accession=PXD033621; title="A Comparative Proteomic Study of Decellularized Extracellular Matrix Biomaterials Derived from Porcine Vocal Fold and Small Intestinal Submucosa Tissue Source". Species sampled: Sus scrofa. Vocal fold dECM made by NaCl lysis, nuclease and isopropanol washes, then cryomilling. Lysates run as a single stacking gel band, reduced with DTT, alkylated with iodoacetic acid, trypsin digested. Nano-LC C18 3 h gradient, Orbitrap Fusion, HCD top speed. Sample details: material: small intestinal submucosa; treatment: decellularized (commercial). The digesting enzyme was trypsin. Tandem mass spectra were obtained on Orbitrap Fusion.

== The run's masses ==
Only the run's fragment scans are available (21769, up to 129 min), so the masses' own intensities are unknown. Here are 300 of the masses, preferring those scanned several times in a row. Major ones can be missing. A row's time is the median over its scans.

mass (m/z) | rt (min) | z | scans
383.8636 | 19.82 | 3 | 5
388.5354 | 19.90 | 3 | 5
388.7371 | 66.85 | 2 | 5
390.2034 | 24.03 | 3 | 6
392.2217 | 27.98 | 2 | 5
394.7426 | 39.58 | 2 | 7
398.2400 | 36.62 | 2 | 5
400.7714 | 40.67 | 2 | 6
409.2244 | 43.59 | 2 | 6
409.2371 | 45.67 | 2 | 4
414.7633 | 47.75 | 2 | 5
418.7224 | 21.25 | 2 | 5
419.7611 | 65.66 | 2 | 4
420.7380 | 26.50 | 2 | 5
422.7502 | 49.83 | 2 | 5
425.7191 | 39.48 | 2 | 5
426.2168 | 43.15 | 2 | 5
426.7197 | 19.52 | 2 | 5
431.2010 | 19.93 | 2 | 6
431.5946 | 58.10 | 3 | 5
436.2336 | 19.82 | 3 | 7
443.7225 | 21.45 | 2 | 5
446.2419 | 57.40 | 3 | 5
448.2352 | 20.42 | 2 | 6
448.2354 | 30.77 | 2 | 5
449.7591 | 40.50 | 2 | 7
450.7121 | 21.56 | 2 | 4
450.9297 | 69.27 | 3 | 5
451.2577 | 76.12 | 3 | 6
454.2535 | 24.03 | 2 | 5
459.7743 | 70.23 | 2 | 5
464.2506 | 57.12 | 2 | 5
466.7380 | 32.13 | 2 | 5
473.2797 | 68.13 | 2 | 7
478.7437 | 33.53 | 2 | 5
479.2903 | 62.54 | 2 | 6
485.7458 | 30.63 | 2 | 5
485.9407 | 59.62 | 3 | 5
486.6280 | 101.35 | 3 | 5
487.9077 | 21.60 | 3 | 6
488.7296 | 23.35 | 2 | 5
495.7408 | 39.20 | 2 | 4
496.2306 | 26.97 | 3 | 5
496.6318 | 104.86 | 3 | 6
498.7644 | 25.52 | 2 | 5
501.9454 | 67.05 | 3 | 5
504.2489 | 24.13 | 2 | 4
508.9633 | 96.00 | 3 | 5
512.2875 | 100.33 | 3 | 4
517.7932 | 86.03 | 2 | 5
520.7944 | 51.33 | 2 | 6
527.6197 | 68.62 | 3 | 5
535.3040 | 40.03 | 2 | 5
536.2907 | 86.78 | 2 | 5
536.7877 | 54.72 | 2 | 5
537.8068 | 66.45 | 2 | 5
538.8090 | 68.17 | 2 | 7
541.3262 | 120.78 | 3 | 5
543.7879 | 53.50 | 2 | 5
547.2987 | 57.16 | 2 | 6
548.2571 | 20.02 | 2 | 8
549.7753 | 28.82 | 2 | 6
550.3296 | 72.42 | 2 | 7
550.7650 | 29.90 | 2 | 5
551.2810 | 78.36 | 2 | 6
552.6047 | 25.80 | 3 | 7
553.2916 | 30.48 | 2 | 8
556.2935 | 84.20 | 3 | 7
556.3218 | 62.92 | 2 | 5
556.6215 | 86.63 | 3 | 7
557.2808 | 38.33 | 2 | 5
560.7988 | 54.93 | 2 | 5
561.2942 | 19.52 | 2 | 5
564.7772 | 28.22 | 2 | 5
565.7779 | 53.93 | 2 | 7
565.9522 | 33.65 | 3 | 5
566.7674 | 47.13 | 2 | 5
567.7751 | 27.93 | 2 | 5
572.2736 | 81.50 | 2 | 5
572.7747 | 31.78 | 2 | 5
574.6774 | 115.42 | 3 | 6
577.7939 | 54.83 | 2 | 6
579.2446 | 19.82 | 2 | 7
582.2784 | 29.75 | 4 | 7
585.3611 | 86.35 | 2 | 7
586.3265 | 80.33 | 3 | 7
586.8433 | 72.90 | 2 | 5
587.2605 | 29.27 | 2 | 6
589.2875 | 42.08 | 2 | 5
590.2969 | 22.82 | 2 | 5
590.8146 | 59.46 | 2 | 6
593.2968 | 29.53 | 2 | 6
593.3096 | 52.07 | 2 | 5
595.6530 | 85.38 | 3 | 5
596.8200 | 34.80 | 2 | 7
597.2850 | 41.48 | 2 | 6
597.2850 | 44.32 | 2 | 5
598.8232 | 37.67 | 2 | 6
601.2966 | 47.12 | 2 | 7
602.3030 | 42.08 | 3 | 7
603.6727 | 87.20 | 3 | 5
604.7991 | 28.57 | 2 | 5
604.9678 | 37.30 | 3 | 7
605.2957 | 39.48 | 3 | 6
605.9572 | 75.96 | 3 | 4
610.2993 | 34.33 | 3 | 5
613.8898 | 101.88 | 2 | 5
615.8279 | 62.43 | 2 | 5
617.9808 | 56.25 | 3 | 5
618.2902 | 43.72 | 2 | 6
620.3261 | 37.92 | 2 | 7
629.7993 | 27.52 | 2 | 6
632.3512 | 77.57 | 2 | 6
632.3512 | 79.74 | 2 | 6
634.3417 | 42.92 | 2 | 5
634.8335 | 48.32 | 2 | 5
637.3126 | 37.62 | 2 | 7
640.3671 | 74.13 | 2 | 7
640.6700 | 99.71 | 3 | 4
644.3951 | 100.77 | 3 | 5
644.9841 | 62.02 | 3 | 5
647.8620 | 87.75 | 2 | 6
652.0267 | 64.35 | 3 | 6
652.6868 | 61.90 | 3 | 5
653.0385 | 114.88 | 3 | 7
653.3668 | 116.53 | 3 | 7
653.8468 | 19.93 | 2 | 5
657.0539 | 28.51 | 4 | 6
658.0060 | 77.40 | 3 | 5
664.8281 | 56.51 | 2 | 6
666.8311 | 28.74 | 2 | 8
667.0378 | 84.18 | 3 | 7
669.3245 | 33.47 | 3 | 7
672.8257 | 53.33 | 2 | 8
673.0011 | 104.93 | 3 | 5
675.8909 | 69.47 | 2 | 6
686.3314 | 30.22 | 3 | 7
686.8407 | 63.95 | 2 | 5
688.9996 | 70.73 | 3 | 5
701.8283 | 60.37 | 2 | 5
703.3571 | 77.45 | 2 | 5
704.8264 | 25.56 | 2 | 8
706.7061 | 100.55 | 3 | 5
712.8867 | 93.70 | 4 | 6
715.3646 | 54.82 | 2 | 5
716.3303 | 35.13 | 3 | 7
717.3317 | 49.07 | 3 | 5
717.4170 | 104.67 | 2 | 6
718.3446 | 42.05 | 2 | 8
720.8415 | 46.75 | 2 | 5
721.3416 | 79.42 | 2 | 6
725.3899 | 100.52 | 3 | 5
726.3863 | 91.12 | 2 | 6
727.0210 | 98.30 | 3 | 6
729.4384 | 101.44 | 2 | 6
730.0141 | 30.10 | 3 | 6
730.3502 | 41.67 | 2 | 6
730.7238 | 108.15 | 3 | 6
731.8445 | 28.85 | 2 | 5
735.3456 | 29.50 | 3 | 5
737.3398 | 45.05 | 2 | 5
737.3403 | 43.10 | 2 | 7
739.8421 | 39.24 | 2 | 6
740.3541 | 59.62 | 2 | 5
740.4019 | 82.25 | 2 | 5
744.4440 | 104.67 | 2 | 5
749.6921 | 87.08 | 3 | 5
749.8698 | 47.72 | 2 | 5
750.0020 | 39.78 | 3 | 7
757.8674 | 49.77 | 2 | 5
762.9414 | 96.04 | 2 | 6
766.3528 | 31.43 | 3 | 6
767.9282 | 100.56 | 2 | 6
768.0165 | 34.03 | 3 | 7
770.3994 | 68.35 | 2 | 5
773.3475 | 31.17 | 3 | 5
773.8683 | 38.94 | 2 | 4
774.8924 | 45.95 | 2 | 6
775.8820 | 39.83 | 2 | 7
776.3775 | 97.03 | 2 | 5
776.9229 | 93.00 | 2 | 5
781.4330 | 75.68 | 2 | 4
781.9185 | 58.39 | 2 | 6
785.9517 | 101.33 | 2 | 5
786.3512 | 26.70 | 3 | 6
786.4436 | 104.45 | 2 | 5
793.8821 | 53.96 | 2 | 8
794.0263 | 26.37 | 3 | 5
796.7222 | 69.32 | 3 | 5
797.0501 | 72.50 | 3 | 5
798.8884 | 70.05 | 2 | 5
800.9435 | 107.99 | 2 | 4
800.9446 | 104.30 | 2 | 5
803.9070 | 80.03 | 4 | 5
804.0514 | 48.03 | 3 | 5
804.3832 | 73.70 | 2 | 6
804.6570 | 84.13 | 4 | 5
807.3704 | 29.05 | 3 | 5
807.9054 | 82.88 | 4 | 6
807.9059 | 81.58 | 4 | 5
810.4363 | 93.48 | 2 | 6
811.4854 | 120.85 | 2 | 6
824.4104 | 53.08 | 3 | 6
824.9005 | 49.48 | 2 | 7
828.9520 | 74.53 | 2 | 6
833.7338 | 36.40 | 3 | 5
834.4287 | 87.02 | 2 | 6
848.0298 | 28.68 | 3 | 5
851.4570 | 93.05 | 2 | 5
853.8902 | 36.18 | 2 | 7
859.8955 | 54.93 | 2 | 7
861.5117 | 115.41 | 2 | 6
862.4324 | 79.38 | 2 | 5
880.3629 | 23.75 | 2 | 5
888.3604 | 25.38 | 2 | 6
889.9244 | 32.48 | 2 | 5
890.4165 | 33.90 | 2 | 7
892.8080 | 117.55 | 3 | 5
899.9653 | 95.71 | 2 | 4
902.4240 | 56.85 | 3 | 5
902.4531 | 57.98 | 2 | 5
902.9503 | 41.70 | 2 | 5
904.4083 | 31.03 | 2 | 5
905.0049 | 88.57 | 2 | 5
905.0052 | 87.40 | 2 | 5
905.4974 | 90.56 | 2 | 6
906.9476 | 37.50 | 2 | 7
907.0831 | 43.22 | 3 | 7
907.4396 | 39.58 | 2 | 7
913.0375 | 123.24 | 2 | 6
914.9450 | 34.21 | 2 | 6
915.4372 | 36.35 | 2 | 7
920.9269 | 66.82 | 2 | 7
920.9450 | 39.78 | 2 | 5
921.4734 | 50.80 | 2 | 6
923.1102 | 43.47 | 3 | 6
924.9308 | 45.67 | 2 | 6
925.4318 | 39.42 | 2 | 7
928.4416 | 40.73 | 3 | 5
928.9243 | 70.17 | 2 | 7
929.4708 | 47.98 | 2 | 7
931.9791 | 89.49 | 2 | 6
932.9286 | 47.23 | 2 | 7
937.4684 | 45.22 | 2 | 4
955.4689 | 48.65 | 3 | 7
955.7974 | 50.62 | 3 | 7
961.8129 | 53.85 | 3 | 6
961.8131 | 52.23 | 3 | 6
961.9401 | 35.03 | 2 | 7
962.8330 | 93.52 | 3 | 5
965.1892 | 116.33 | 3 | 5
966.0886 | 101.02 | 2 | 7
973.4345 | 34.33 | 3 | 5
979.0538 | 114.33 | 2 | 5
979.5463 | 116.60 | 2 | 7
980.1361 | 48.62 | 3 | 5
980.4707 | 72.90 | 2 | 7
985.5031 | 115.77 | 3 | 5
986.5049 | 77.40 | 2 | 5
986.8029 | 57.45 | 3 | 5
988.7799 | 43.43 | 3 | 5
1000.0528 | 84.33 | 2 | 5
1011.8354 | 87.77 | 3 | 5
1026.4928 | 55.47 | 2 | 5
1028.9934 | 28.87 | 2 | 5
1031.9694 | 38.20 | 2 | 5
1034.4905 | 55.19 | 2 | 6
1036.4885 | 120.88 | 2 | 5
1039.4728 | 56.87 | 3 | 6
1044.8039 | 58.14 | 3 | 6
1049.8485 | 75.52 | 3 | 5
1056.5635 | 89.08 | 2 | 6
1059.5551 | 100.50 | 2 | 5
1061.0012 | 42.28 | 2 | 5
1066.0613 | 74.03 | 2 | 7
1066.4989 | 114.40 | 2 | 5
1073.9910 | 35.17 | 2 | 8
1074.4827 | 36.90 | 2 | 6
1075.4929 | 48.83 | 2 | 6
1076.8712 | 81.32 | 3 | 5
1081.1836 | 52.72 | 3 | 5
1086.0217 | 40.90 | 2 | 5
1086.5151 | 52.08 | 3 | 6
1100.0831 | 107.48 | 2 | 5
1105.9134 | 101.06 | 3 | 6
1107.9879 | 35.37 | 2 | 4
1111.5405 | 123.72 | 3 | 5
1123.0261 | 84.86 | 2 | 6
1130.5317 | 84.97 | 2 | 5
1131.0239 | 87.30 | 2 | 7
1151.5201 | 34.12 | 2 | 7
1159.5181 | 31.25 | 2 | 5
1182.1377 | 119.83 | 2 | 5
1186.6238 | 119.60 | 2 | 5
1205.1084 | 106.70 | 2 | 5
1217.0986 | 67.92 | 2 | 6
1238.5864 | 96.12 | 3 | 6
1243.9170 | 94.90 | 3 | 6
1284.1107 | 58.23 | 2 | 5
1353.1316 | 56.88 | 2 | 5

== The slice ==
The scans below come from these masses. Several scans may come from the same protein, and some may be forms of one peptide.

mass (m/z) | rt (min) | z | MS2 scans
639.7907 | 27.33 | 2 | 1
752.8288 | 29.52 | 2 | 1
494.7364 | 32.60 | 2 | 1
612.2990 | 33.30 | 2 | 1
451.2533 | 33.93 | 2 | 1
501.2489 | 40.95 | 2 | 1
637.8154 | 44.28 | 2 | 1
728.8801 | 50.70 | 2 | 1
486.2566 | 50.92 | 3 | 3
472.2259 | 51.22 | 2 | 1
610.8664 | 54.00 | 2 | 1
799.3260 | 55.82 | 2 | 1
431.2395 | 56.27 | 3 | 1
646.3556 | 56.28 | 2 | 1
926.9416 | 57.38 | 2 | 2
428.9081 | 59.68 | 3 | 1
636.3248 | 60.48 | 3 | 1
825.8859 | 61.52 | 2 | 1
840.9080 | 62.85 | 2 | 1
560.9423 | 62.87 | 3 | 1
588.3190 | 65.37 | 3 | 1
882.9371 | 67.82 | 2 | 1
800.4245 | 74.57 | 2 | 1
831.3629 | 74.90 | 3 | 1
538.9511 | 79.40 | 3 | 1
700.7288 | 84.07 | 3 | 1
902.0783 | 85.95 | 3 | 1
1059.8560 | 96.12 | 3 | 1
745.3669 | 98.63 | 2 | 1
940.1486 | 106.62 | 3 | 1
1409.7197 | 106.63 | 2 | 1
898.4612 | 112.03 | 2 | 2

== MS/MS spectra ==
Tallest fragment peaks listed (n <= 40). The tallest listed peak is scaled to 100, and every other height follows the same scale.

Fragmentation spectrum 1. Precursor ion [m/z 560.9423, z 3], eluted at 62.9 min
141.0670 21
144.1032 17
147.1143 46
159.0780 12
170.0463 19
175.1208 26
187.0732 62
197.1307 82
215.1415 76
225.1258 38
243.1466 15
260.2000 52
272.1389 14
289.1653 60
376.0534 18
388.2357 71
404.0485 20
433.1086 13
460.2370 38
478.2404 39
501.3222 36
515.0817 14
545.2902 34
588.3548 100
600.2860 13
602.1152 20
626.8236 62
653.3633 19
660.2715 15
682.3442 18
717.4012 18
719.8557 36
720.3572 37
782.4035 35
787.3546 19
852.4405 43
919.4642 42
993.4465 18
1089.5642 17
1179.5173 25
Suggested sequence: ELGEYGLHEYTEIK
Conf.: confident
Competing matches: none
From: Aldehyde dehydrogenase 1A1 (A0A8D1TNV3)
Marked peaks: 215.1415 is a2, 626.8236 is y10²⁺, 260.2000 is y2, 147.1143 is y1, 919.4642 is y7, 225.1258 is b2-H2O, 460.2370 is y7²⁺, 720.3572 is y12²⁺ isotope, 719.8557 is y12²⁺, 782.4035 is y6, 545.2902 is y9²⁺, 653.3633 is y5, 682.3442 is y11-H2O²⁺, 1089.5642 is y9

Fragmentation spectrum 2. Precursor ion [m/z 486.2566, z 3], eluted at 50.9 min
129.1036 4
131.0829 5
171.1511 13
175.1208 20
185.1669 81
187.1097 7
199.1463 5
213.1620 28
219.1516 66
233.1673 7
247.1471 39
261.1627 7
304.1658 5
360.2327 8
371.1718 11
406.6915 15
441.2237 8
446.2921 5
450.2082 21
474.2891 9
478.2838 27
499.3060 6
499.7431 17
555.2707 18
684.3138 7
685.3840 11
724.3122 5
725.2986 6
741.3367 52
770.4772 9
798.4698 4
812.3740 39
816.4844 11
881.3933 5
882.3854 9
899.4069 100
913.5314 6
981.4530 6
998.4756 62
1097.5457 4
Suggested sequence: VIFVVSAGENHER
Conf.: confident
Competing matches: none
From: Collagen alpha-5(VI) chain (COL6A5, A0A8D1H7U8)
Marked peaks: 899.4069 is y8, 185.1669 is a2, 219.1516 is int. FV-CO, 998.4756 is y9, 741.3367 is y6, 247.1471 is int. FV, 812.3740 is y7, 213.1620 is b2, 450.2082 is y8²⁺, 175.1208 is y1, 555.2707 is y4, 499.7431 is y9²⁺, 406.6915 is y7²⁺, 171.1511 is int. VV-CO, 371.1718 is y6²⁺, 882.3854 is y8-NH3, 360.2327 is b3, 441.2237 is y3, 684.3138 is y5, 261.1627 is int. IF, 187.1097 is int. VS, 233.1673 is int. IF-CO, 981.4530 is y9-NH3, 304.1658 is y2, 881.3933 is y8-H2O, 199.1463 is int. VV, 724.3122 is y6-NH3, 1097.5457 is y10

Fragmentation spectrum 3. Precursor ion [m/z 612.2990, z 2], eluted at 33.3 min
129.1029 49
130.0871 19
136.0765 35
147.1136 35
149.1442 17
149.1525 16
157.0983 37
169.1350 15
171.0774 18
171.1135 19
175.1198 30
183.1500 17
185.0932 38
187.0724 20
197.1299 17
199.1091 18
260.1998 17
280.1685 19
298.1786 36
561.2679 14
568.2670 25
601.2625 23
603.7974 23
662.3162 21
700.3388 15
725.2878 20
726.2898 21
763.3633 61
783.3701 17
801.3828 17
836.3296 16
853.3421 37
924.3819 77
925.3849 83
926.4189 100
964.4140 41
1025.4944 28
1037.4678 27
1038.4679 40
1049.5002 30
Suggested sequence: TPVYTTEEQR
Conf.: confident
Competing matches: none
From: Multimerin-2 (A0A4X1VHL5)
Marked peaks: 926.4189 is y7, 763.3633 is y6, 298.1786 is b3, 136.0765 is immonium Y, 175.1198 is y1, 1025.4944 is y8, 603.7974 is p-NH3²⁺, 662.3162 is y5, 280.1685 is b3-H2O, 171.1135 is a2, 199.1091 is b2, 561.2679 is y4

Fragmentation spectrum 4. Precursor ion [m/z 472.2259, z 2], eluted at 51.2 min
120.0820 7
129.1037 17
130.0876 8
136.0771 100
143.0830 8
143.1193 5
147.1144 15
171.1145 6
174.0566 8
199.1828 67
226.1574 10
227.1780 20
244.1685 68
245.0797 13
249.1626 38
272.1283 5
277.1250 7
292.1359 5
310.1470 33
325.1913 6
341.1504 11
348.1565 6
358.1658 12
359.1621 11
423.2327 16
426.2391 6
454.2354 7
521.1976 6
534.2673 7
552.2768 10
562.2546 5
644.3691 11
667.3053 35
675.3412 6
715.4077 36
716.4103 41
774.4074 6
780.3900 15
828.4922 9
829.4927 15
Suggested sequence: YLDELM(+31.99)K
Conf.: fairly confident
Competing matches: none
From: Ras GTPase-activating-like protein IQGAP1 (ZNF774, A0A8D1QUC7)
Marked peaks: 136.0771 is immonium Y, 249.1626 is a2, 667.3053 is y5, 310.1470 is y2, 129.1037 is y1-H2O, 423.2327 is y3, 780.3900 is y6, 147.1144 is y1, 358.1658 is int. LDE, 552.2768 is y4, 130.0876 is y1-NH3, 534.2673 is y4-H2O, 521.1976 is int. DELM(+31.99), 292.1359 is y2-H2O

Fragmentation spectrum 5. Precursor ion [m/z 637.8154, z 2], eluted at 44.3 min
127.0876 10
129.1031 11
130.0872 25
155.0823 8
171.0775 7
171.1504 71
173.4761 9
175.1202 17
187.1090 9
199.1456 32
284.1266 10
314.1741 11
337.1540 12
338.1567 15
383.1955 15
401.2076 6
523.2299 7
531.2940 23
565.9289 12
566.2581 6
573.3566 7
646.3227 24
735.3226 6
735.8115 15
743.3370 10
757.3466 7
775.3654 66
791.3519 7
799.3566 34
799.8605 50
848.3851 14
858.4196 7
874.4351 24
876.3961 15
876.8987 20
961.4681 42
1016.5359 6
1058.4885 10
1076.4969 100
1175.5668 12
Suggested sequence: VVDSVEDEVQR
Conf.: confident
Competing matches: none
From: Phenylalanine--tRNA ligase alpha subunit (FARSA, A0A8D1XVD5)
Marked peaks: 1076.4969 is y9, 171.1504 is a2, 775.3654 is y6, 961.4681 is y8, 199.1456 is b2, 646.3227 is y5, 874.4351 is y7, 531.2940 is y4, 175.1202 is y1, 383.1955 is b4-H2O, 1175.5668 is y10, 314.1741 is b3, 1058.4885 is y9-H2O, 187.1090 is int. SV, 401.2076 is b4

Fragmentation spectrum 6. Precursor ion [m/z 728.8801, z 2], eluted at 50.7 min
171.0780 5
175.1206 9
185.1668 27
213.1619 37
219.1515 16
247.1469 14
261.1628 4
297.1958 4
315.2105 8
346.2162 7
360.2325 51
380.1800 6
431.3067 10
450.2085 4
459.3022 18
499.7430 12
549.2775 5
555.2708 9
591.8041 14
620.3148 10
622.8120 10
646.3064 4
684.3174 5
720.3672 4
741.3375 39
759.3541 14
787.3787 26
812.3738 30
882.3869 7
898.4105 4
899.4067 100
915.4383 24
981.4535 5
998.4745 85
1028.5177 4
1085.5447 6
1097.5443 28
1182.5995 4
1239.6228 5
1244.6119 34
Same neutral mass as scan 2, at another charge and at about the same time. Recurring here: that scan's y5, y6, y7, y8, y8²⁺, y9, y9²⁺ and y10.
Suggested sequence: VIFVVSAGENHER
Conf.: confident
Competing matches: none
From: Collagen alpha-5(VI) chain (COL6A5, A0A8D1H7U8)
Marked peaks: 899.4067 is y8, 998.4745 is y9, 360.2325 is b3, 741.3375 is y6, 213.1619 is b2, 1244.6119 is y11, 812.3738 is y7, 1097.5443 is y10, 185.1668 is a2, 459.3022 is b4, 219.1515 is int. FV-CO, 247.1469 is int. FV, 499.7430 is y9²⁺, 622.8120 is y11²⁺, 431.3067 is a4, 555.2708 is y4, 175.1206 is y1, 346.2162 is int. FVV, 882.3869 is y8-NH3, 981.4535 is y9-NH3, 684.3174 is y5, 549.2775 is y10²⁺, 450.2085 is y8²⁺, 720.3672 is p-NH3²⁺, 261.1628 is int. IF

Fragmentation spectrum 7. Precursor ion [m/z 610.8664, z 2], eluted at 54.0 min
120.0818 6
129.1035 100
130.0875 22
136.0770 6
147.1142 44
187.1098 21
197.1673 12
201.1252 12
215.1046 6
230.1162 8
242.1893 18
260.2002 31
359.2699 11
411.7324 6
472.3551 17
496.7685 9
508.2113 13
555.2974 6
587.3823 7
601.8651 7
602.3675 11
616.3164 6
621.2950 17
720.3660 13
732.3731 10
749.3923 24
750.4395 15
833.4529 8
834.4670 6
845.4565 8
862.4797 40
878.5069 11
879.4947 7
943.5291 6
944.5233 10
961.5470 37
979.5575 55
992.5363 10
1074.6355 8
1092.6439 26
Suggested sequence: KLTQYDIVIK
Conf.: confident
Competing matches: none
From: Inter-alpha-trypsin inhibitor heavy chain H1 (ITIH1, Q29052)
Marked peaks: 129.1035 is y1-H2O, 979.5575 is y8, 147.1142 is y1, 862.4797 is b7, 961.5470 is b8, 260.2002 is y2, 1092.6439 is y9, 749.3923 is b6, 130.0875 is y1-NH3, 242.1893 is b2, 472.3551 is y4, 508.2113 is int. TQYD, 878.5069 is y7, 359.2699 is y3, 944.5233 is b8-NH3, 845.4565 is b7-NH3, 230.1162 is int. TQ, 1074.6355 is b9, 587.3823 is y5, 601.8651 is p-H2O²⁺, 136.0770 is immonium Y, 943.5291 is b8-H2O

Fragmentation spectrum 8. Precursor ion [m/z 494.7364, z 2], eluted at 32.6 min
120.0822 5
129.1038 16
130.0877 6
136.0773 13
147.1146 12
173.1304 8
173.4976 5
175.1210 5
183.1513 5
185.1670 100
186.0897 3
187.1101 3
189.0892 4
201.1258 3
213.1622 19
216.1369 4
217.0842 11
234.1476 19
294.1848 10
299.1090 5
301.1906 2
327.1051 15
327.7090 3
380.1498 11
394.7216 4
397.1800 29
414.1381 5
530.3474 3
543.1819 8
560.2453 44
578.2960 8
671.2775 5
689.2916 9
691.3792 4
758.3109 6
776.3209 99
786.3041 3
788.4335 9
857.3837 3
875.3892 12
Suggested sequence: LVSEYM(+31.99)SK
Conf.: fairly confident
Competing matches: none
From: S-(hydroxymethyl)glutathione dehydrogenase (ADH5, A0A8D1IUK2)
Marked peaks: 185.1670 is a2, 776.3209 is y6, 560.2453 is y4, 397.1800 is y3, 234.1476 is y2, 213.1622 is b2, 129.1038 is y1-H2O, 327.1051 is int. YM(+31.99), 136.0773 is immonium Y, 875.3892 is y7, 147.1146 is y1, 380.1498 is y3-NH3, 217.0842 is int. SE, 689.2916 is y5, 543.1819 is int. SEYM(+31.99), 130.0877 is y1-NH3, 758.3109 is y6-H2O, 414.1381 is int. YM(+31.99)S, 299.1090 is int. YM(+31.99)-CO, 671.2775 is y5-H2O, 189.0892 is int. SE-CO, 216.1369 is y2-H2O, 187.1101 is int. VS, 857.3837 is y7-H2O

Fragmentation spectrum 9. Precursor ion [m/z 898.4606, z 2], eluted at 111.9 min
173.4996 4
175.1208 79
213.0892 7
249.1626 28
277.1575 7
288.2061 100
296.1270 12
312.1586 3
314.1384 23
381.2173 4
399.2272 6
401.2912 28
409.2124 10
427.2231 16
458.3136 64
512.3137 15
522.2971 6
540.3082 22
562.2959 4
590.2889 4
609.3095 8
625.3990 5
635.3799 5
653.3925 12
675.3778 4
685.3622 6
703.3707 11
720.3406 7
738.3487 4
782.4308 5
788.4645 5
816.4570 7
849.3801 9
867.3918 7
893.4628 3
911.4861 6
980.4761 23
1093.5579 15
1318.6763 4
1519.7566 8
Suggested sequence: YLPDTLLLEEC(+47.98)GLLR
Conf.: fairly confident
Competing matches: none
From: Catechol O-methyltransferase (COMT, Q99028)
Marked peaks: 288.2061 is y2, 175.1208 is y1, 458.3136 is y4, 249.1626 is a2, 401.2912 is y3, 980.4761 is y8, 314.1384 is int. PDT, 540.3082 is int. PDTLL, 427.2231 is int. LPDT, 1093.5579 is y9, 653.3925 is int. PDTLLL, 296.1270 is int. PDT-H2O, 703.3707 is b6, 849.3801 is y7-H2O, 609.3095 is y5, 213.0892 is int. PD, 816.4570 is b7, 720.3406 is y6-H2O, 867.3918 is y7, 277.1575 is b2, 685.3622 is b6-H2O, 788.4645 is a7, 590.2889 is b5, 562.2959 is a5, 675.3778 is a6, 738.3487 is y6

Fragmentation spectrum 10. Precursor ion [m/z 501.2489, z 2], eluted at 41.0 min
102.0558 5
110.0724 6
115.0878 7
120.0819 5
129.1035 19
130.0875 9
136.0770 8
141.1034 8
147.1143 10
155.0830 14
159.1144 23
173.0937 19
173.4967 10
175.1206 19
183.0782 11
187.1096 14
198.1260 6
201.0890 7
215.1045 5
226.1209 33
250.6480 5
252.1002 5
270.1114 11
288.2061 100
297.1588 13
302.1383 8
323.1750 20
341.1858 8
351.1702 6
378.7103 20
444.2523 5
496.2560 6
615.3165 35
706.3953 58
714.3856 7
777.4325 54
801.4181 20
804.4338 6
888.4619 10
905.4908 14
Suggested sequence: EASVDPDLR
Conf.: confident
Competing matches: none
From: Sepiapterin reductase (SPR, A0A480ZCU6)
Marked peaks: 288.2061 is y2, 615.3165 is y5, 801.4181 is y7, 173.0937 is a2, 175.1206 is y1, 270.1114 is b3-H2O, 183.0782 is b2-H2O, 302.1383 is int. SVD, 201.0890 is b2, 714.3856 is y6, 102.0558 is a1, 250.6480 is y4²⁺

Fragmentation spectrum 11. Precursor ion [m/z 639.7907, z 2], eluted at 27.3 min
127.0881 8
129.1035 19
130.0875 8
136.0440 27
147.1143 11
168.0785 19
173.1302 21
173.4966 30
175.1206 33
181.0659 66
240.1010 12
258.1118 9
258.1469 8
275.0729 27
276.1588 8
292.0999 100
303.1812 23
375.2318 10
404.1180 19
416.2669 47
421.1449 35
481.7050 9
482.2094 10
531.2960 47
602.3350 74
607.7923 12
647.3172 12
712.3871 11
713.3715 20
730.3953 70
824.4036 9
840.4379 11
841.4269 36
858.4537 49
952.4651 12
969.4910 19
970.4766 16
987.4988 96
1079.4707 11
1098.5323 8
Suggested sequence: M(+31.99)QEQQADLQR
Conf.: fairly confident
Competing matches: none
From: Dynactin subunit 1 (DCTN1, A0A287B8J2)
Marked peaks: 292.0999 is b2, 987.4988 is y8, 602.3350 is y5, 730.3953 is y6, 858.4537 is y7, 416.2669 is y3, 531.2960 is y4, 841.4269 is y7-NH3, 421.1449 is b3, 175.1206 is y1, 136.0440 is a1, 275.0729 is b2-NH3, 303.1812 is y2, 713.3715 is y6-NH3, 404.1180 is b3-NH3, 969.4910 is y8-H2O, 970.4766 is y8-NH3, 240.1010 is int. QE-H2O, 712.3871 is y6-H2O, 840.4379 is y7-H2O, 258.1118 is int. QE, 1098.5323 is y9-NH3

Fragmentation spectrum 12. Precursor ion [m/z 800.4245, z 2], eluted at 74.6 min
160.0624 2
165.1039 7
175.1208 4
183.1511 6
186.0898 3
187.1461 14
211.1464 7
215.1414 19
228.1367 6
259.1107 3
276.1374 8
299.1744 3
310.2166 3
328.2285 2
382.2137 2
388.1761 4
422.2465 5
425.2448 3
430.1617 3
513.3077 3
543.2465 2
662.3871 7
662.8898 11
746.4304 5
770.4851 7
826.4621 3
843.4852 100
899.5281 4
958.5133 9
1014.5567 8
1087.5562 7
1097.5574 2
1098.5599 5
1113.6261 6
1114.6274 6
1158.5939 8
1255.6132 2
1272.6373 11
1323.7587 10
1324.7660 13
Suggested sequence: TLINAEDPPM(+31.99)IVVR
Conf.: fairly confident
Competing matches: none
From: Ras GTPase-activating-like protein IQGAP1 (ZNF774, A0A8D1QUC7)
Marked peaks: 843.4852 is y7, 215.1414 is b2, 187.1461 is a2, 1272.6373 is y11, 958.5133 is y8, 1158.5939 is y10, 1087.5562 is y9, 228.1367 is int. IN, 746.4304 is y6, 422.2465 is y7²⁺, 175.1208 is y1, 425.2448 is b4-NH3, 299.1744 is int. INA, 310.2166 is b3-H2O, 186.0898 is int. NA, 826.4621 is y7-NH3, 430.1617 is int. NAED, 513.3077 is b5, 328.2285 is b3, 1255.6132 is y11-NH3

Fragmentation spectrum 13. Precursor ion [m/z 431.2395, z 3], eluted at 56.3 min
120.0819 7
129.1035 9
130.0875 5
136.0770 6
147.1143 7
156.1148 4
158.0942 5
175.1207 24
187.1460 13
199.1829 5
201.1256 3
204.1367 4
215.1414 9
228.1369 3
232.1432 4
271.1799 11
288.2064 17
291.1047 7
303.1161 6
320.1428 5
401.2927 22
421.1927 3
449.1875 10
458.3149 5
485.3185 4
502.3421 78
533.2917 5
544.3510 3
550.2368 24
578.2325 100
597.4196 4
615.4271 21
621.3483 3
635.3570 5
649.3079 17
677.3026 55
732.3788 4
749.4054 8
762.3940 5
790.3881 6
Suggested sequence: M(+31.99)REEVITLIR
Conf.: leaning
Competing matches: none
From: Ras GTPase-activating-like protein IQGAP1 (ZNF774, A0A8D1QUC7), if the peptide is right
Marked peaks: 578.2325 is b4, 502.3421 is y4, 677.3026 is b5, 550.2368 is a4, 175.1207 is y1, 401.2927 is y3, 615.4271 is y5, 649.3079 is a5, 288.2064 is y2, 187.1460 is int. IT-CO, 271.1799 is y2-NH3, 449.1875 is b3, 215.1414 is int. IT, 790.3881 is b6, 303.1161 is b2-NH3, 762.3940 is a6, 320.1428 is b2, 158.0942 is y1-NH3, 597.4196 is y5-H2O, 485.3185 is y4-NH3, 421.1927 is a3

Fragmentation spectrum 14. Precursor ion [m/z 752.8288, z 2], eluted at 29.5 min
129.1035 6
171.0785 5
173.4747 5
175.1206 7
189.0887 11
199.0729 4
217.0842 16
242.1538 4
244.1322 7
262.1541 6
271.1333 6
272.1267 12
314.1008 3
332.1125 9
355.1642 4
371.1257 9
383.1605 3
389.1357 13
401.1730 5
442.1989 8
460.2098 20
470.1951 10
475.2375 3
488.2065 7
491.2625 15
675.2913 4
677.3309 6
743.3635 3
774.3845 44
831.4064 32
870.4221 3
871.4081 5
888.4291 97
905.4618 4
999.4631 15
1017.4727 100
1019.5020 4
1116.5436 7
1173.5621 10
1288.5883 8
Suggested sequence: SEDGVEGGPGETQSR
Conf.: confident
Competing matches: none
From: AHNAK nucleoprotein (AHNAK, A0ABB5UP96)
Marked peaks: 1017.4727 is y10, 888.4291 is y9, 774.3845 is y7, 831.4064 is y8, 460.2098 is a5, 217.0842 is b2, 999.4631 is y10-H2O, 491.2625 is y4, 389.1357 is b4, 272.1267 is int. DGV, 189.0887 is a2, 1173.5621 is y12, 470.1951 is b5-H2O, 332.1125 is b3, 371.1257 is b4-H2O, 1288.5883 is y13, 1116.5436 is y11, 175.1206 is y1, 488.2065 is b5, 677.3309 is y6, 262.1541 is y2, 871.4081 is y9-NH3, 401.1730 is int. EDGV, 199.0729 is b2-H2O, 870.4221 is y9-H2O, 314.1008 is b3-H2O

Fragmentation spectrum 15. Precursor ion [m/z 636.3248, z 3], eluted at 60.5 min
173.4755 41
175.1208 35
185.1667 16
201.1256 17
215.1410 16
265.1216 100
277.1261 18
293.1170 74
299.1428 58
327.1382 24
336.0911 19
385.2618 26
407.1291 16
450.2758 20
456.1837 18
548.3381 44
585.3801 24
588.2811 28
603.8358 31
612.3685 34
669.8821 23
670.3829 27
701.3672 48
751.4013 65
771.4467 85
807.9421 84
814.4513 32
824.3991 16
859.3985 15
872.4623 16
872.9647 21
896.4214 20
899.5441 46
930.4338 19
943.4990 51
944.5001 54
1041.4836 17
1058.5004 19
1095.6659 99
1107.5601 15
Suggested sequence: YEIM(+31.99)DGAPVKGESIPIR
Conf.: fairly confident
Competing matches: none
From: VPS26, retromer complex component A (VPS26A, A0A5G2R334)
Marked peaks: 265.1216 is a2, 1095.6659 is y10, 771.4467 is y7, 807.9421 is y15²⁺, 293.1170 is b2, 751.4013 is y14²⁺, 899.5441 is y8, 548.3381 is y10²⁺, 175.1208 is y1, 612.3685 is y12²⁺, 588.2811 is b11-H2O²⁺, 670.3829 is y13²⁺ isotope, 385.2618 is y3, 585.3801 is y5, 669.8821 is y13²⁺, 872.9647 is y16²⁺ isotope, 450.2758 is y8²⁺, 336.0911 is int. M(+31.99)DG, 277.1261 is int. IM(+31.99), 201.1256 is int. SI, 407.1291 is int. M(+31.99)DGA, 872.4623 is y16²⁺

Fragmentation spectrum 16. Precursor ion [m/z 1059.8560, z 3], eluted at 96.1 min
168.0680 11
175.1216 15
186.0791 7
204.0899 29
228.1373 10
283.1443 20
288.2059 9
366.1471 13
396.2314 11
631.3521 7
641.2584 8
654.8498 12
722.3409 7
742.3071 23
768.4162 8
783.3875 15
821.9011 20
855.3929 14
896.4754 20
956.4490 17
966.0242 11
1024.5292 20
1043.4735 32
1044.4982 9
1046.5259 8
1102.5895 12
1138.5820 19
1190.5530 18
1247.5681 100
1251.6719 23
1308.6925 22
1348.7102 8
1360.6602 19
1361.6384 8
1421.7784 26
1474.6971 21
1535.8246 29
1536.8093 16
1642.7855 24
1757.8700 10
Suggested sequence: FQEHLQLQNLGINPANIGFSTLTM(+31.99)ESDK
Conf.: doubtful
Competing matches: none
From: Clathrin heavy chain (CLTC, A0A8D1AA85), if the peptide is right
Marked peaks: 1247.5681 is y11, 1043.4735 is y9, 1535.8246 is b13, 1421.7784 is b12, 1642.7855 is y15, 742.3071 is y6, 1251.6719 is b10, 1308.6925 is b11, 1474.6971 is y13, 896.4754 is b7, 1024.5292 is b8, 283.1443 is int. NPA, 821.9011 is y15²⁺, 1360.6602 is y12, 1138.5820 is b9, 1190.5530 is y10, 956.4490 is y8, 783.3875 is b6, 855.3929 is y7, 1102.5895 is b20-H2O²⁺, 654.8498 is b11²⁺, 966.0242 is b17²⁺, 396.2314 is int. INPA, 228.1373 is int. NL, 768.4162 is b13²⁺, 641.2584 is y5

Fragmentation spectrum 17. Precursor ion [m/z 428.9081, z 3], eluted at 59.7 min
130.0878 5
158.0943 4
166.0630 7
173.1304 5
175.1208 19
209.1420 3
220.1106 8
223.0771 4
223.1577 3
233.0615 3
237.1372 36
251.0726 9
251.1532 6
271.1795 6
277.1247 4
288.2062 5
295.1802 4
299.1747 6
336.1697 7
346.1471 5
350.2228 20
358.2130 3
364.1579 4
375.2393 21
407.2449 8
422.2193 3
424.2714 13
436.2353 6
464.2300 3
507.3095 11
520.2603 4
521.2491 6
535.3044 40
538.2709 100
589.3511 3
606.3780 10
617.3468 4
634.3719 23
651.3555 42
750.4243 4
Suggested sequence: VHIGQVIM(+31.99)SIR
Conf.: fairly confident
Competing matches: none
From: Large ribosomal subunit protein uL16 (RPL10, Q29195)
Marked peaks: 538.2709 is y4, 651.3555 is y5, 535.3044 is b5, 237.1372 is b2, 634.3719 is b6, 375.2393 is y3, 350.2228 is b3, 175.1208 is y1, 507.3095 is a5, 606.3780 is a6, 251.0726 is int. M(+31.99)S, 407.2449 is b4, 271.1795 is y2-NH3, 251.1532 is int. HI, 436.2353 is int. HIGQ, 299.1747 is int. IGQ, 521.2491 is y4-NH3, 346.1471 is int. IM(+31.99)S-H2O, 288.2062 is y2, 617.3468 is b6-NH3, 223.0771 is int. M(+31.99)S-CO, 277.1247 is int. IM(+31.99), 158.0943 is y1-NH3, 750.4243 is y6, 520.2603 is y4-H2O, 364.1579 is int. IM(+31.99)S, 223.1577 is int. HI-CO, 233.0615 is int. M(+31.99)S-H2O, 209.1420 is a2, 358.2130 is y3-NH3

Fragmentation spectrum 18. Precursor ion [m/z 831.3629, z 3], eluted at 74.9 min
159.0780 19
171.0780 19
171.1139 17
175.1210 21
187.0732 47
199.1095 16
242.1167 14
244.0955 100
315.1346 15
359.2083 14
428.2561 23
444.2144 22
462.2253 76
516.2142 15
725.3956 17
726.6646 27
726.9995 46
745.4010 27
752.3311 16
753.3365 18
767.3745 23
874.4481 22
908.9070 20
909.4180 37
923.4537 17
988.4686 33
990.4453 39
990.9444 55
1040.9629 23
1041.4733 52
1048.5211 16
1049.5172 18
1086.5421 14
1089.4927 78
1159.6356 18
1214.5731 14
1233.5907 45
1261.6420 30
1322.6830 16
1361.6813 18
Suggested sequence: DAGAPTYM(+31.99)YEFQYRPSFSSDK
Conf.: tentative
Competing matches: none
From: Liver carboxylesterase (Q29550), if the peptide is right
Marked peaks: 244.0955 is b3, 1089.4927 is y17²⁺, 990.9444 is y15²⁺ isotope, 1041.4733 is y16²⁺ isotope, 187.0732 is b2, 990.4453 is y15²⁺, 767.3745 is y7, 1040.9629 is y16²⁺, 908.9070 is y14²⁺, 159.0780 is a2, 1361.6813 is y11, 923.4537 is y8, 315.1346 is b4, 1086.5421 is y9, 1214.5731 is y10

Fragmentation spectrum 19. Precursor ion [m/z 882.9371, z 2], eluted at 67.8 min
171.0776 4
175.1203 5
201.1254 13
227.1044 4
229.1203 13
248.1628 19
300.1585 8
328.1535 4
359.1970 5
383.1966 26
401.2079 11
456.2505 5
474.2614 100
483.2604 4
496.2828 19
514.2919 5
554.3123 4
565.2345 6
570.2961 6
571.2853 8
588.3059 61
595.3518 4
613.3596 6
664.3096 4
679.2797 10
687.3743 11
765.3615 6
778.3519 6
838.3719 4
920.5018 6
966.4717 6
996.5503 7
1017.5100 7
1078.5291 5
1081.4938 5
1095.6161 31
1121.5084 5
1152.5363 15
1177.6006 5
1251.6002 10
Suggested sequence: DIATIVADKC(+47.98)VNPETK
Conf.: fairly confident
Competing matches: none
From: Ribosome maturation protein SBDS (SBDS, F1RJJ3)
Marked peaks: 474.2614 is y4, 588.3059 is y5, 383.1966 is b4-H2O, 496.2828 is b5-H2O, 248.1628 is y2, 1152.5363 is y10, 201.1254 is a2, 229.1203 is b2, 401.2079 is b4, 687.3743 is y6, 1251.6002 is y11, 300.1585 is b3, 570.2961 is y5-H2O, 966.4717 is y8, 613.3596 is b6, 1081.4938 is y9, 514.2919 is b5, 1177.6006 is b11, 456.2505 is y4-H2O, 359.1970 is y3-H2O, 1078.5291 is b10, 328.1535 is int. PET, 595.3518 is b6-H2O, 227.1044 is int. PE, 838.3719 is y7

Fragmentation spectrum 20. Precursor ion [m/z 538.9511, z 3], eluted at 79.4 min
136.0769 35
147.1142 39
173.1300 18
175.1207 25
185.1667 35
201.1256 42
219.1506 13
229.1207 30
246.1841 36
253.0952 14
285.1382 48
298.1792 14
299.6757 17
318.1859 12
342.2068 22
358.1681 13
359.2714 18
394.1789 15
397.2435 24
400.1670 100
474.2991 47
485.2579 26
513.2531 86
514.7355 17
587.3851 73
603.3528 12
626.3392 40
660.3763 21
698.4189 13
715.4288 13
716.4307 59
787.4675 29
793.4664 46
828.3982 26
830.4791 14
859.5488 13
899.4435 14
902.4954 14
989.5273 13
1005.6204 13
Suggested sequence: FHDIISDAEIDIVK
Conf.: confident
Competing matches: none
From: Prolyl 4-hydroxylase subunit alpha-1 (A0A8D0PGA0)
Marked peaks: 400.1670 is b3, 513.2531 is b4, 587.3851 is y5, 716.4307 is y6, 285.1382 is b2, 474.2991 is y4, 201.1256 is int. IS, 626.3392 is b5, 147.1142 is y1, 246.1841 is y2, 229.1207 is int. DI, 787.4675 is y7, 828.3982 is b7, 485.2579 is a4, 342.2068 is int. DII, 173.1300 is int. IS-CO, 359.2714 is y3, 253.0952 is int. HD, 902.4954 is y8, 899.4435 is b8, 698.4189 is y6-H2O, 989.5273 is y9, 358.1681 is int. EID

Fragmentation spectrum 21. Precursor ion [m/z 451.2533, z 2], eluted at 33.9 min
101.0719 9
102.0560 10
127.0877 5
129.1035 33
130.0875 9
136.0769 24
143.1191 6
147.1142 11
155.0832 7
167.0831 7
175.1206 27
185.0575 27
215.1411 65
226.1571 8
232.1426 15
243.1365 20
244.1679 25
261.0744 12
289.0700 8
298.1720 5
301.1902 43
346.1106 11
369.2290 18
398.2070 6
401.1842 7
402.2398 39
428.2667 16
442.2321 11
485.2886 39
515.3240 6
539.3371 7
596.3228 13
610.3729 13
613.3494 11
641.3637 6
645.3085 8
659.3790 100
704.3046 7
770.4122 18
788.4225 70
Suggested sequence: IEGSITGPK
Conf.: confident
Competing matches: none
From: AHNAK nucleoprotein (AHNAK, A0ABB5UP96)
Marked peaks: 659.3790 is y7, 788.4225 is y8, 215.1411 is a2, 301.1902 is y3, 402.2398 is y4, 129.1035 is y1-H2O, 244.1679 is y2, 243.1365 is b2, 770.4122 is y8-H2O, 147.1142 is y1, 102.0560 is immonium E, 130.0875 is y1-NH3, 226.1571 is y2-H2O, 155.0832 is int. GP, 515.3240 is y5, 641.3637 is y7-H2O, 127.0877 is int. GP-CO

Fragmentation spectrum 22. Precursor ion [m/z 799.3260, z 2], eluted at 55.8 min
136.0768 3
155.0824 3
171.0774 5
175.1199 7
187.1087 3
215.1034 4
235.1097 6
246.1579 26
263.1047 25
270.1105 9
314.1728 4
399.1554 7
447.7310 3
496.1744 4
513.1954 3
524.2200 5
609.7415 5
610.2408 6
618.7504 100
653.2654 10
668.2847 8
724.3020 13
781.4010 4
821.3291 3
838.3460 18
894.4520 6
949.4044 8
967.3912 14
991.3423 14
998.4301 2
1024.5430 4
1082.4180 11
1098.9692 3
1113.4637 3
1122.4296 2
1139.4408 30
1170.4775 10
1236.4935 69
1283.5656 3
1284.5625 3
Suggested sequence: FDVPGDENAEM(+31.99)DAR
Conf.: fairly confident
Competing matches: none
From: Ras GTPase-activating-like protein IQGAP1 (ZNF774, A0A8D1QUC7)
Marked peaks: 618.7504 is y11²⁺, 1236.4935 is y11, 1139.4408 is y10, 246.1579 is y2, 263.1047 is b2, 838.3460 is y7, 967.3912 is y8, 724.3020 is y6, 1082.4180 is y9, 653.2654 is y5, 270.1105 is int. PGD, 668.2847 is y12²⁺, 175.1199 is y1, 399.1554 is int. PGDE, 235.1097 is a2, 610.2408 is y11-NH3²⁺, 524.2200 is y4, 609.7415 is y11-H2O²⁺, 215.1034 is int. DV, 155.0824 is int. PG, 187.1087 is int. DV-CO

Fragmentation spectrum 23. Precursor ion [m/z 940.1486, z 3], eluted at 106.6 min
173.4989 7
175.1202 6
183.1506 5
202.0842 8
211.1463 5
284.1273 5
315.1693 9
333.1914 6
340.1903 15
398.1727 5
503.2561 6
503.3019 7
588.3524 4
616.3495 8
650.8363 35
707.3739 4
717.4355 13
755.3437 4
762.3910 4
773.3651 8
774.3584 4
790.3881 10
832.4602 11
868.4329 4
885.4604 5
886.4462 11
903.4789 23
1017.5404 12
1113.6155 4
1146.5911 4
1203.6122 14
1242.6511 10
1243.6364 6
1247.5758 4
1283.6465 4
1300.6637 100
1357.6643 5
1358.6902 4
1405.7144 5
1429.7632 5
Suggested sequence: SNLVGM(+31.99)GVIPLEYLPGENADTLGLTGR
Conf.: leaning
Competing matches: none
From: Cytoplasmic aconitate hydratase (ACO1, A0A8D1WH67), if the peptide is right
Marked peaks: 1300.6637 is y13, 650.8363 is y13²⁺, 903.4789 is b9, 340.1903 is int. PLE, 1203.6122 is y12, 717.4355 is y7, 1017.5404 is y10, 832.4602 is y8, 886.4462 is b9-NH3, 1242.6511 is b12, 790.3881 is b8, 315.1693 is b3, 202.0842 is b2, 773.3651 is b8-NH3, 503.3019 is y5, 1243.6364 is y24-H2O²⁺, 503.2561 is int. PLEY, 175.1202 is y1, 333.1914 is y3, 885.4604 is b9-H2O, 211.1463 is int. IP, 398.1727 is int. PGEN, 183.1506 is int. IP-CO, 1405.7144 is b13, 284.1273 is int. PGE, 762.3910 is a8, 707.3739 is y14²⁺, 1146.5911 is y11, 1283.6465 is y13-NH3, 1113.6155 is b11

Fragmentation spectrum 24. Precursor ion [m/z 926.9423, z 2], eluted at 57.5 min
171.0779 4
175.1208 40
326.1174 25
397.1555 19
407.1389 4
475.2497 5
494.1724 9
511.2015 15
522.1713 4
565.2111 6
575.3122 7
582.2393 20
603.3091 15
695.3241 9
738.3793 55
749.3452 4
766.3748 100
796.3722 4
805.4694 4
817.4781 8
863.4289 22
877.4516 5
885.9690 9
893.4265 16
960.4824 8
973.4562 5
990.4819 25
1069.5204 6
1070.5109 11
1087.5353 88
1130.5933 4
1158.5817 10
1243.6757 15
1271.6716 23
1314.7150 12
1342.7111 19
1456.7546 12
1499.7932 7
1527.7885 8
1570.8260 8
Suggested sequence: RGFNQYPPPTLANAC(+47.98)R
Conf.: fairly confident
Competing matches: none
From: Collagen alpha-5(VI) chain (COL6A5, A0A8D1H7U8)
Marked peaks: 766.3748 is b6, 1087.5353 is y10, 738.3793 is a6, 175.1208 is y1, 326.1174 is y2, 990.4819 is y9, 1271.6716 is b11, 863.4289 is b7, 582.2393 is y5, 1342.7111 is b12, 397.1555 is y3, 893.4265 is y8, 511.2015 is y4, 603.3091 is b5, 1243.6757 is a11, 1456.7546 is b13, 1314.7150 is a12, 1070.5109 is y10-NH3, 1158.5817 is b10, 695.3241 is y6, 494.1724 is y4-NH3, 960.4824 is b8, 1527.7885 is b14, 575.3122 is a5, 1499.7932 is a14, 1069.5204 is y10-H2O, 565.2111 is y5-NH3, 475.2497 is b4, 973.4562 is y9-NH3, 796.3722 is y7, 749.3452 is b6-NH3, 1130.5933 is a10

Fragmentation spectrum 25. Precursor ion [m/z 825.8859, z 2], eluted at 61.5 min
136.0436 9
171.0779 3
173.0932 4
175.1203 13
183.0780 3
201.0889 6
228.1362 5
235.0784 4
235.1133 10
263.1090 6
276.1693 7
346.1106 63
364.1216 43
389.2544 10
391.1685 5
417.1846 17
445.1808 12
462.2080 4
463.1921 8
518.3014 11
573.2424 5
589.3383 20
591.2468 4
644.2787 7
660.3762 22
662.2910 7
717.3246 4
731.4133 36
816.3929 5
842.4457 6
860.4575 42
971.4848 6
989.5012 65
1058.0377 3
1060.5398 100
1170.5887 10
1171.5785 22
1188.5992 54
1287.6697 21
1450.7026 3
Suggested sequence: EAM(+31.99)VQAEEAAAEITR
Conf.: fairly confident
Competing matches: none
From: Nucleolar protein 56 (NOP56, A0A8D1UG99)
Marked peaks: 1060.5398 is y10, 989.5012 is y9, 346.1106 is b3-H2O, 1188.5992 is y11, 364.1216 is b3, 860.4575 is y8, 731.4133 is y7, 1171.5785 is y11-NH3, 660.3762 is y6, 1287.6697 is y12, 589.3383 is y5, 175.1203 is y1, 445.1808 is b4-H2O, 518.3014 is y4, 389.2544 is y3, 1170.5887 is y11-H2O, 235.1133 is int. M(+31.99)V-CO, 463.1921 is b4, 276.1693 is y2, 644.2787 is b6-H2O, 662.2910 is b6, 971.4848 is y9-H2O, 263.1090 is int. M(+31.99)V, 201.0889 is b2, 842.4457 is y8-H2O, 573.2424 is b5-H2O, 391.1685 is int. M(+31.99)VQ, 228.1362 is int. VQ, 235.0784 is int. AM(+31.99), 591.2468 is b5, 462.2080 is int. AM(+31.99)VQ, 173.0932 is a2, 183.0780 is b2-H2O, 1450.7026 is y13

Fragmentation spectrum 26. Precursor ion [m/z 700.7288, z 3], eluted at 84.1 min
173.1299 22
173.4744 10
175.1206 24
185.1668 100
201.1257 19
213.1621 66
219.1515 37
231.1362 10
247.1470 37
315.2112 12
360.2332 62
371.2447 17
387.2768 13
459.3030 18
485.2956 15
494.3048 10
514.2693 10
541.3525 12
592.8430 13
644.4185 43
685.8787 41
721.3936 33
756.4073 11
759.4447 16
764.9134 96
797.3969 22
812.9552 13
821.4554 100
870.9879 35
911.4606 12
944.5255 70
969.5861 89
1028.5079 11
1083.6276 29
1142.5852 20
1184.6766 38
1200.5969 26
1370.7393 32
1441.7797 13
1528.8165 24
Suggested sequence: VIFVISAGETNPLDKEVLR
Conf.: confident
Competing matches: none
From: Collagen alpha-5(VI) chain (COL6A5, A0A8D1H7U8)
Marked peaks: 821.4554 is y15²⁺, 185.1668 is a2, 764.9134 is y14²⁺, 969.5861 is y8, 944.5255 is y17²⁺, 213.1621 is b2, 360.2332 is b3, 644.4185 is y5, 685.8787 is y12²⁺, 1184.6766 is y10, 247.1470 is int. FV, 219.1515 is int. FV-CO, 870.9879 is y16²⁺, 721.3936 is y13²⁺, 1370.7393 is y12, 1083.6276 is y9, 1528.8165 is y14, 175.1206 is y1, 173.1299 is int. IS-CO, 201.1257 is int. IS, 459.3030 is b4, 759.4447 is y6, 485.2956 is y8²⁺, 1441.7797 is y13, 387.2768 is y3, 592.8430 is y10²⁺, 756.4073 is y14-NH3²⁺

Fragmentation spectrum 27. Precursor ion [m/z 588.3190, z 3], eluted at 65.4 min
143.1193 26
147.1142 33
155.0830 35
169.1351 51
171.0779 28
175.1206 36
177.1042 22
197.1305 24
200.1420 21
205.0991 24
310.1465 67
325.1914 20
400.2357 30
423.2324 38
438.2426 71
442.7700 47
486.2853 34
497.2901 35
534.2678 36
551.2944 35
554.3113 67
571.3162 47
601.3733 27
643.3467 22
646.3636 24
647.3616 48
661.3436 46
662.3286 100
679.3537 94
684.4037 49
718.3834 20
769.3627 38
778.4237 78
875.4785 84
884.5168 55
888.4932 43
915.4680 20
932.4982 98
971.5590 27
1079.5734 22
Suggested sequence: IAKEEIFGPVQQIM(+31.99)K
Conf.: fairly confident
Competing matches: none
From: Aldehyde dehydrogenase 1A1 (A0A8D1TNV3)
Marked peaks: 662.3286 is y5-NH3, 932.4982 is y8, 679.3537 is y5, 875.4785 is y7, 778.4237 is y6, 438.2426 is y7²⁺, 310.1465 is y2, 169.1351 is int. PV-CO, 684.4037 is b6, 571.3162 is b5, 888.4932 is b8, 423.2324 is y3, 534.2678 is y4-NH3, 551.2944 is y4, 155.0830 is int. GP, 147.1142 is y1, 197.1305 is int. PV, 205.0991 is int. FG, 1079.5734 is y9, 177.1042 is int. FG-CO, 200.1420 is int. AK, 325.1914 is int. PVQ, 915.4680 is y8-NH3

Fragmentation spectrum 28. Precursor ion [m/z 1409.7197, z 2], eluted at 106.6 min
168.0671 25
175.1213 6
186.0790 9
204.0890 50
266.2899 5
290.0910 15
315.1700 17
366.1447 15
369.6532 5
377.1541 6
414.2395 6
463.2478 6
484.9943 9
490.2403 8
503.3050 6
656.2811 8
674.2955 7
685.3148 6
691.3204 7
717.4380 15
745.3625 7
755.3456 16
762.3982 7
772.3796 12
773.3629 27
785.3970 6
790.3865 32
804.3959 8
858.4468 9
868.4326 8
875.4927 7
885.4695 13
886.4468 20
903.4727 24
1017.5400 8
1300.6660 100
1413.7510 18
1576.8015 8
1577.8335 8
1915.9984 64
Suggested sequence: SNLVGM(+31.99)GVIPLEYLPGENADTLGLTGR
Conf.: tentative
Competing matches: none
From: Cytoplasmic aconitate hydratase (ACO1, A0A8D1WH67), if the peptide is right
Marked peaks: 1300.6660 is y13, 1915.9984 is y18, 790.3865 is b8, 773.3629 is b8-NH3, 903.4727 is b9, 886.4468 is b9-NH3, 1413.7510 is y14, 315.1700 is b3, 717.4380 is y7, 885.4695 is b9-H2O, 772.3796 is b8-H2O, 1017.5400 is y10, 674.2955 is b7-NH3, 691.3204 is b7, 377.1541 is int. VGM(+31.99)G, 503.3050 is y5, 175.1213 is y1, 414.2395 is b4

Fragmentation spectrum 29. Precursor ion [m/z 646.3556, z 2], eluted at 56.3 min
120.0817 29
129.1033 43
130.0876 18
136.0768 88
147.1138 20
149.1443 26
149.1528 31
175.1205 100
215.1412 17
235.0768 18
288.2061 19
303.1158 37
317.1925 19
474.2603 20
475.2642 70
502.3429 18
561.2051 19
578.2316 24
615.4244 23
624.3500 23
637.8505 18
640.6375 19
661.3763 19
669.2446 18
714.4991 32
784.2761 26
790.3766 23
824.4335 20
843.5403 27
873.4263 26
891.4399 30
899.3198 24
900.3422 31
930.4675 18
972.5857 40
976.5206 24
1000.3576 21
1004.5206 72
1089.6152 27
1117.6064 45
Suggested sequence: M(+31.99)REEVITLIR
Conf.: fairly confident
Competing matches: none
From: Ras GTPase-activating-like protein IQGAP1 (ZNF774, A0A8D1QUC7)
Marked peaks: 175.1205 is y1, 1004.5206 is b8, 1117.6064 is b9, 972.5857 is y8, 303.1158 is b2-NH3, 714.4991 is y6, 891.4399 is b7, 1089.6152 is a9, 843.5403 is y7, 873.4263 is b7-H2O, 578.2316 is b4, 976.5206 is a8, 790.3766 is b6, 615.4244 is y5, 561.2051 is b4-NH3, 288.2061 is y2, 502.3429 is y4, 637.8505 is p-NH3²⁺, 215.1412 is int. IT

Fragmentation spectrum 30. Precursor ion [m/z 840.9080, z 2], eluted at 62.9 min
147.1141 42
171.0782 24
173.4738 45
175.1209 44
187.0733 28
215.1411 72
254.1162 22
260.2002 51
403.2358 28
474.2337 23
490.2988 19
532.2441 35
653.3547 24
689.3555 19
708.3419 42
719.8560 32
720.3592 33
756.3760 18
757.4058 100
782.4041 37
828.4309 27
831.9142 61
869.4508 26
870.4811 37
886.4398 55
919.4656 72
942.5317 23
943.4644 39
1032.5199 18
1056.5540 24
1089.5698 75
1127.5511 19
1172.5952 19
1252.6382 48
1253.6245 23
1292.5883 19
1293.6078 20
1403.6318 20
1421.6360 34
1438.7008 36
The same neutral mass as scan 1, in a different charge state and at about the same time. Shared peaks include scan 1's y1, y2, y5, y6, y7, y9 and y12²⁺.
Suggested sequence: ELGEYGLHEYTEIK
Conf.: confident
Competing matches: none
From: Aldehyde dehydrogenase 1A1 (A0A8D1TNV3)
Marked peaks: 1089.5698 is y9, 919.4656 is y7, 215.1411 is a2, 831.9142 is p-H2O²⁺, 260.2002 is y2, 1252.6382 is y10, 147.1141 is y1, 782.4041 is y6, 1438.7008 is y12, 1421.6360 is b12, 720.3592 is y12²⁺ isotope, 719.8560 is y12²⁺, 187.0733 is int. GE, 653.3547 is y5, 1403.6318 is b12-H2O, 490.2988 is y4, 1292.5883 is b11

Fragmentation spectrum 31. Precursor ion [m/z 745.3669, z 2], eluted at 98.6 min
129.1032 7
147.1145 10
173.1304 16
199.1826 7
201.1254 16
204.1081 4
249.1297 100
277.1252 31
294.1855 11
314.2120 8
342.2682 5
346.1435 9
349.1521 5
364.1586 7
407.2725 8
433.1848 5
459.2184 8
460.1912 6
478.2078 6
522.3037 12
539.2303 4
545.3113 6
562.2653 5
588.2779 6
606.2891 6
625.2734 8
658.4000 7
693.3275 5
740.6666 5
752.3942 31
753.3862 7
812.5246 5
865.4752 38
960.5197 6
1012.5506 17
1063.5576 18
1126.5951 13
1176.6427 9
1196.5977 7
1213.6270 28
Suggested sequence: M(+31.99)LSNFLTEDLFK
Conf.: fairly confident
Competing matches: none
From: Aminopeptidase N (ANPEP, P15145)
Marked peaks: 249.1297 is a2, 865.4752 is y7, 277.1252 is b2, 752.3942 is y6, 1213.6270 is y10, 1012.5506 is y8, 201.1254 is int. LS, 173.1304 is int. LS-CO, 1126.5951 is y9, 522.3037 is y4, 294.1855 is y2, 147.1145 is y1, 625.2734 is b5, 459.2184 is int. LTED, 407.2725 is y3, 129.1032 is y1-H2O, 364.1586 is b3, 1196.5977 is y10-NH3, 460.1912 is b4-H2O, 478.2078 is b4

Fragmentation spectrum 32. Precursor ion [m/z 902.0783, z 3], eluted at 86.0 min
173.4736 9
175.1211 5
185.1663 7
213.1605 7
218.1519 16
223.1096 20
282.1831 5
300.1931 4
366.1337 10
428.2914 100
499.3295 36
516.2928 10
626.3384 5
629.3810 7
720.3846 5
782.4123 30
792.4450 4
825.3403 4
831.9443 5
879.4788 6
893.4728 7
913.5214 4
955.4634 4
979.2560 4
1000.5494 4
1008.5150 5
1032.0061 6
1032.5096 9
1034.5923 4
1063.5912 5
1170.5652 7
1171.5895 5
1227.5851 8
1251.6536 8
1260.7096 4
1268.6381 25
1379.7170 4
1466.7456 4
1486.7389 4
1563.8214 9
Suggested sequence: SYDFEFM(+31.99)QVEKPYESYIGANVR
Conf.: fairly confident
Competing matches: none
From: VPS26, retromer complex component A (VPS26A, A0A5G2R334)
Marked peaks: 1268.6381 is y11, 223.1096 is a2, 516.2928 is y5, 366.1337 is b3, 1032.5096 is y17²⁺ isotope, 1227.5851 is y20²⁺, 629.3810 is y6, 879.4788 is y8, 1032.0061 is y17²⁺, 1008.5150 is y9, 175.1211 is y1, 1171.5895 is y10, 1379.7170 is y12-NH3, 792.4450 is y7

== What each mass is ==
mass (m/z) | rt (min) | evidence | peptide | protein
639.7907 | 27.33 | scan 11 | M(+31.99)QEQQADLQR | DCTN1
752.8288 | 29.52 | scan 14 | SEDGVEGGPGETQSR | AHNAK
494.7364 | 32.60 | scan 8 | LVSEYM(+31.99)SK | ADH5
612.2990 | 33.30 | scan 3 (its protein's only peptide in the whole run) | TPVYTTEEQR | Multimerin-2 (A0A4X1VHL5) (rests on one peptide)
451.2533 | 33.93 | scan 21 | IEGSITGPK | AHNAK
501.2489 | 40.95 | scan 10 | EASVDPDLR | SPR
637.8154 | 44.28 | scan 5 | VVDSVEDEVQR | FARSA
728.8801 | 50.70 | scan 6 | VIFVVSAGENHER | COL6A5
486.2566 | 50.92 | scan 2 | VIFVVSAGENHER | COL6A5
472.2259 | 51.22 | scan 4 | YLDELM(+31.99)K | ZNF774
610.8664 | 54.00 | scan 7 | KLTQYDIVIK | ITIH1
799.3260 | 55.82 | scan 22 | FDVPGDENAEM(+31.99)DAR | ZNF774
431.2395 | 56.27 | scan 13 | M(+31.99)REEVITLIR (uncertain) | ZNF774, if the peptide is right
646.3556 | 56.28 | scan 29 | M(+31.99)REEVITLIR | ZNF774
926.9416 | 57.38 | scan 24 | RGFNQYPPPTLANAC(+47.98)R | COL6A5
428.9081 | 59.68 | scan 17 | VHIGQVIM(+31.99)SIR | RPL10
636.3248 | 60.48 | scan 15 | YEIM(+31.99)DGAPVKGESIPIR | VPS26A
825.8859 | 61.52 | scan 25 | EAM(+31.99)VQAEEAAAEITR | NOP56
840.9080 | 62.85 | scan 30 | ELGEYGLHEYTEIK | Aldehyde dehydrogenase 1A1 (A0A8D1TNV3)
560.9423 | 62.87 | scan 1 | ELGEYGLHEYTEIK | Aldehyde dehydrogenase 1A1 (A0A8D1TNV3)
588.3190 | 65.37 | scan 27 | IAKEEIFGPVQQIM(+31.99)K | Aldehyde dehydrogenase 1A1 (A0A8D1TNV3)
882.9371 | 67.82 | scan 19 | DIATIVADKC(+47.98)VNPETK | SBDS
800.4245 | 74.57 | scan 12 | TLINAEDPPM(+31.99)IVVR | ZNF774
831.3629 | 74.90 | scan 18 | DAGAPTYM(+31.99)YEFQYRPSFSSDK (only a guess) | Liver carboxylesterase (Q29550), if the peptide is right
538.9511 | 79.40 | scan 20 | FHDIISDAEIDIVK | Prolyl 4-hydroxylase subunit alpha-1 (A0A8D0PGA0)
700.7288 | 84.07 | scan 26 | VIFVISAGETNPLDKEVLR | COL6A5
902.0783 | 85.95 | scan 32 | SYDFEFM(+31.99)QVEKPYESYIGANVR | VPS26A
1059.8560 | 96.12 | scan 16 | FQEHLQLQNLGINPANIGFSTLTM(+31.99)ESDK (only a guess) | CLTC, if the peptide is right
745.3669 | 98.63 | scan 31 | M(+31.99)LSNFLTEDLFK | ANPEP
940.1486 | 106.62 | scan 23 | SNLVGM(+31.99)GVIPLEYLPGENADTLGLTGR (uncertain) | ACO1, if the peptide is right
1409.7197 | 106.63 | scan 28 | SNLVGM(+31.99)GVIPLEYLPGENADTLGLTGR (only a guess) | ACO1, if the peptide is right
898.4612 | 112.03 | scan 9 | YLPDTLLLEEC(+47.98)GLLR | COMT

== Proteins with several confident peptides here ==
- Scans 1, 27 and 30: 2 peptides of Aldehyde dehydrogenase 1A1 (A0A8D1TNV3). These scans cover residues 402-416 and 483-496 of its 507 residues.
- Scans 2, 6, 24 and 26: 3 peptides of Collagen alpha-5(VI) chain (COL6A5, A0A8D1H7U8). These scans cover residues 2073-2085, 2155-2170 and 2400-2418 of its 2593 residues.
- Scans 4, 12, 22 and 29: 4 peptides of Ras GTPase-activating-like protein IQGAP1 (ZNF774, A0A8D1QUC7). These scans cover residues 549-555, 909-922, 944-953 and 1421-1434 of its 1709 residues. Scan 13 may belong here too.
- Scans 14 and 21: 2 peptides of AHNAK nucleoprotein (AHNAK, A0ABB5UP96). These scans cover residues 136-150 and 405-413 of its 6127 residues.
- Scans 15 and 32: 2 peptides of VPS26, retromer complex component A (VPS26A, A0A5G2R334). These scans cover residues 139-160 and 266-282 of its 360 residues.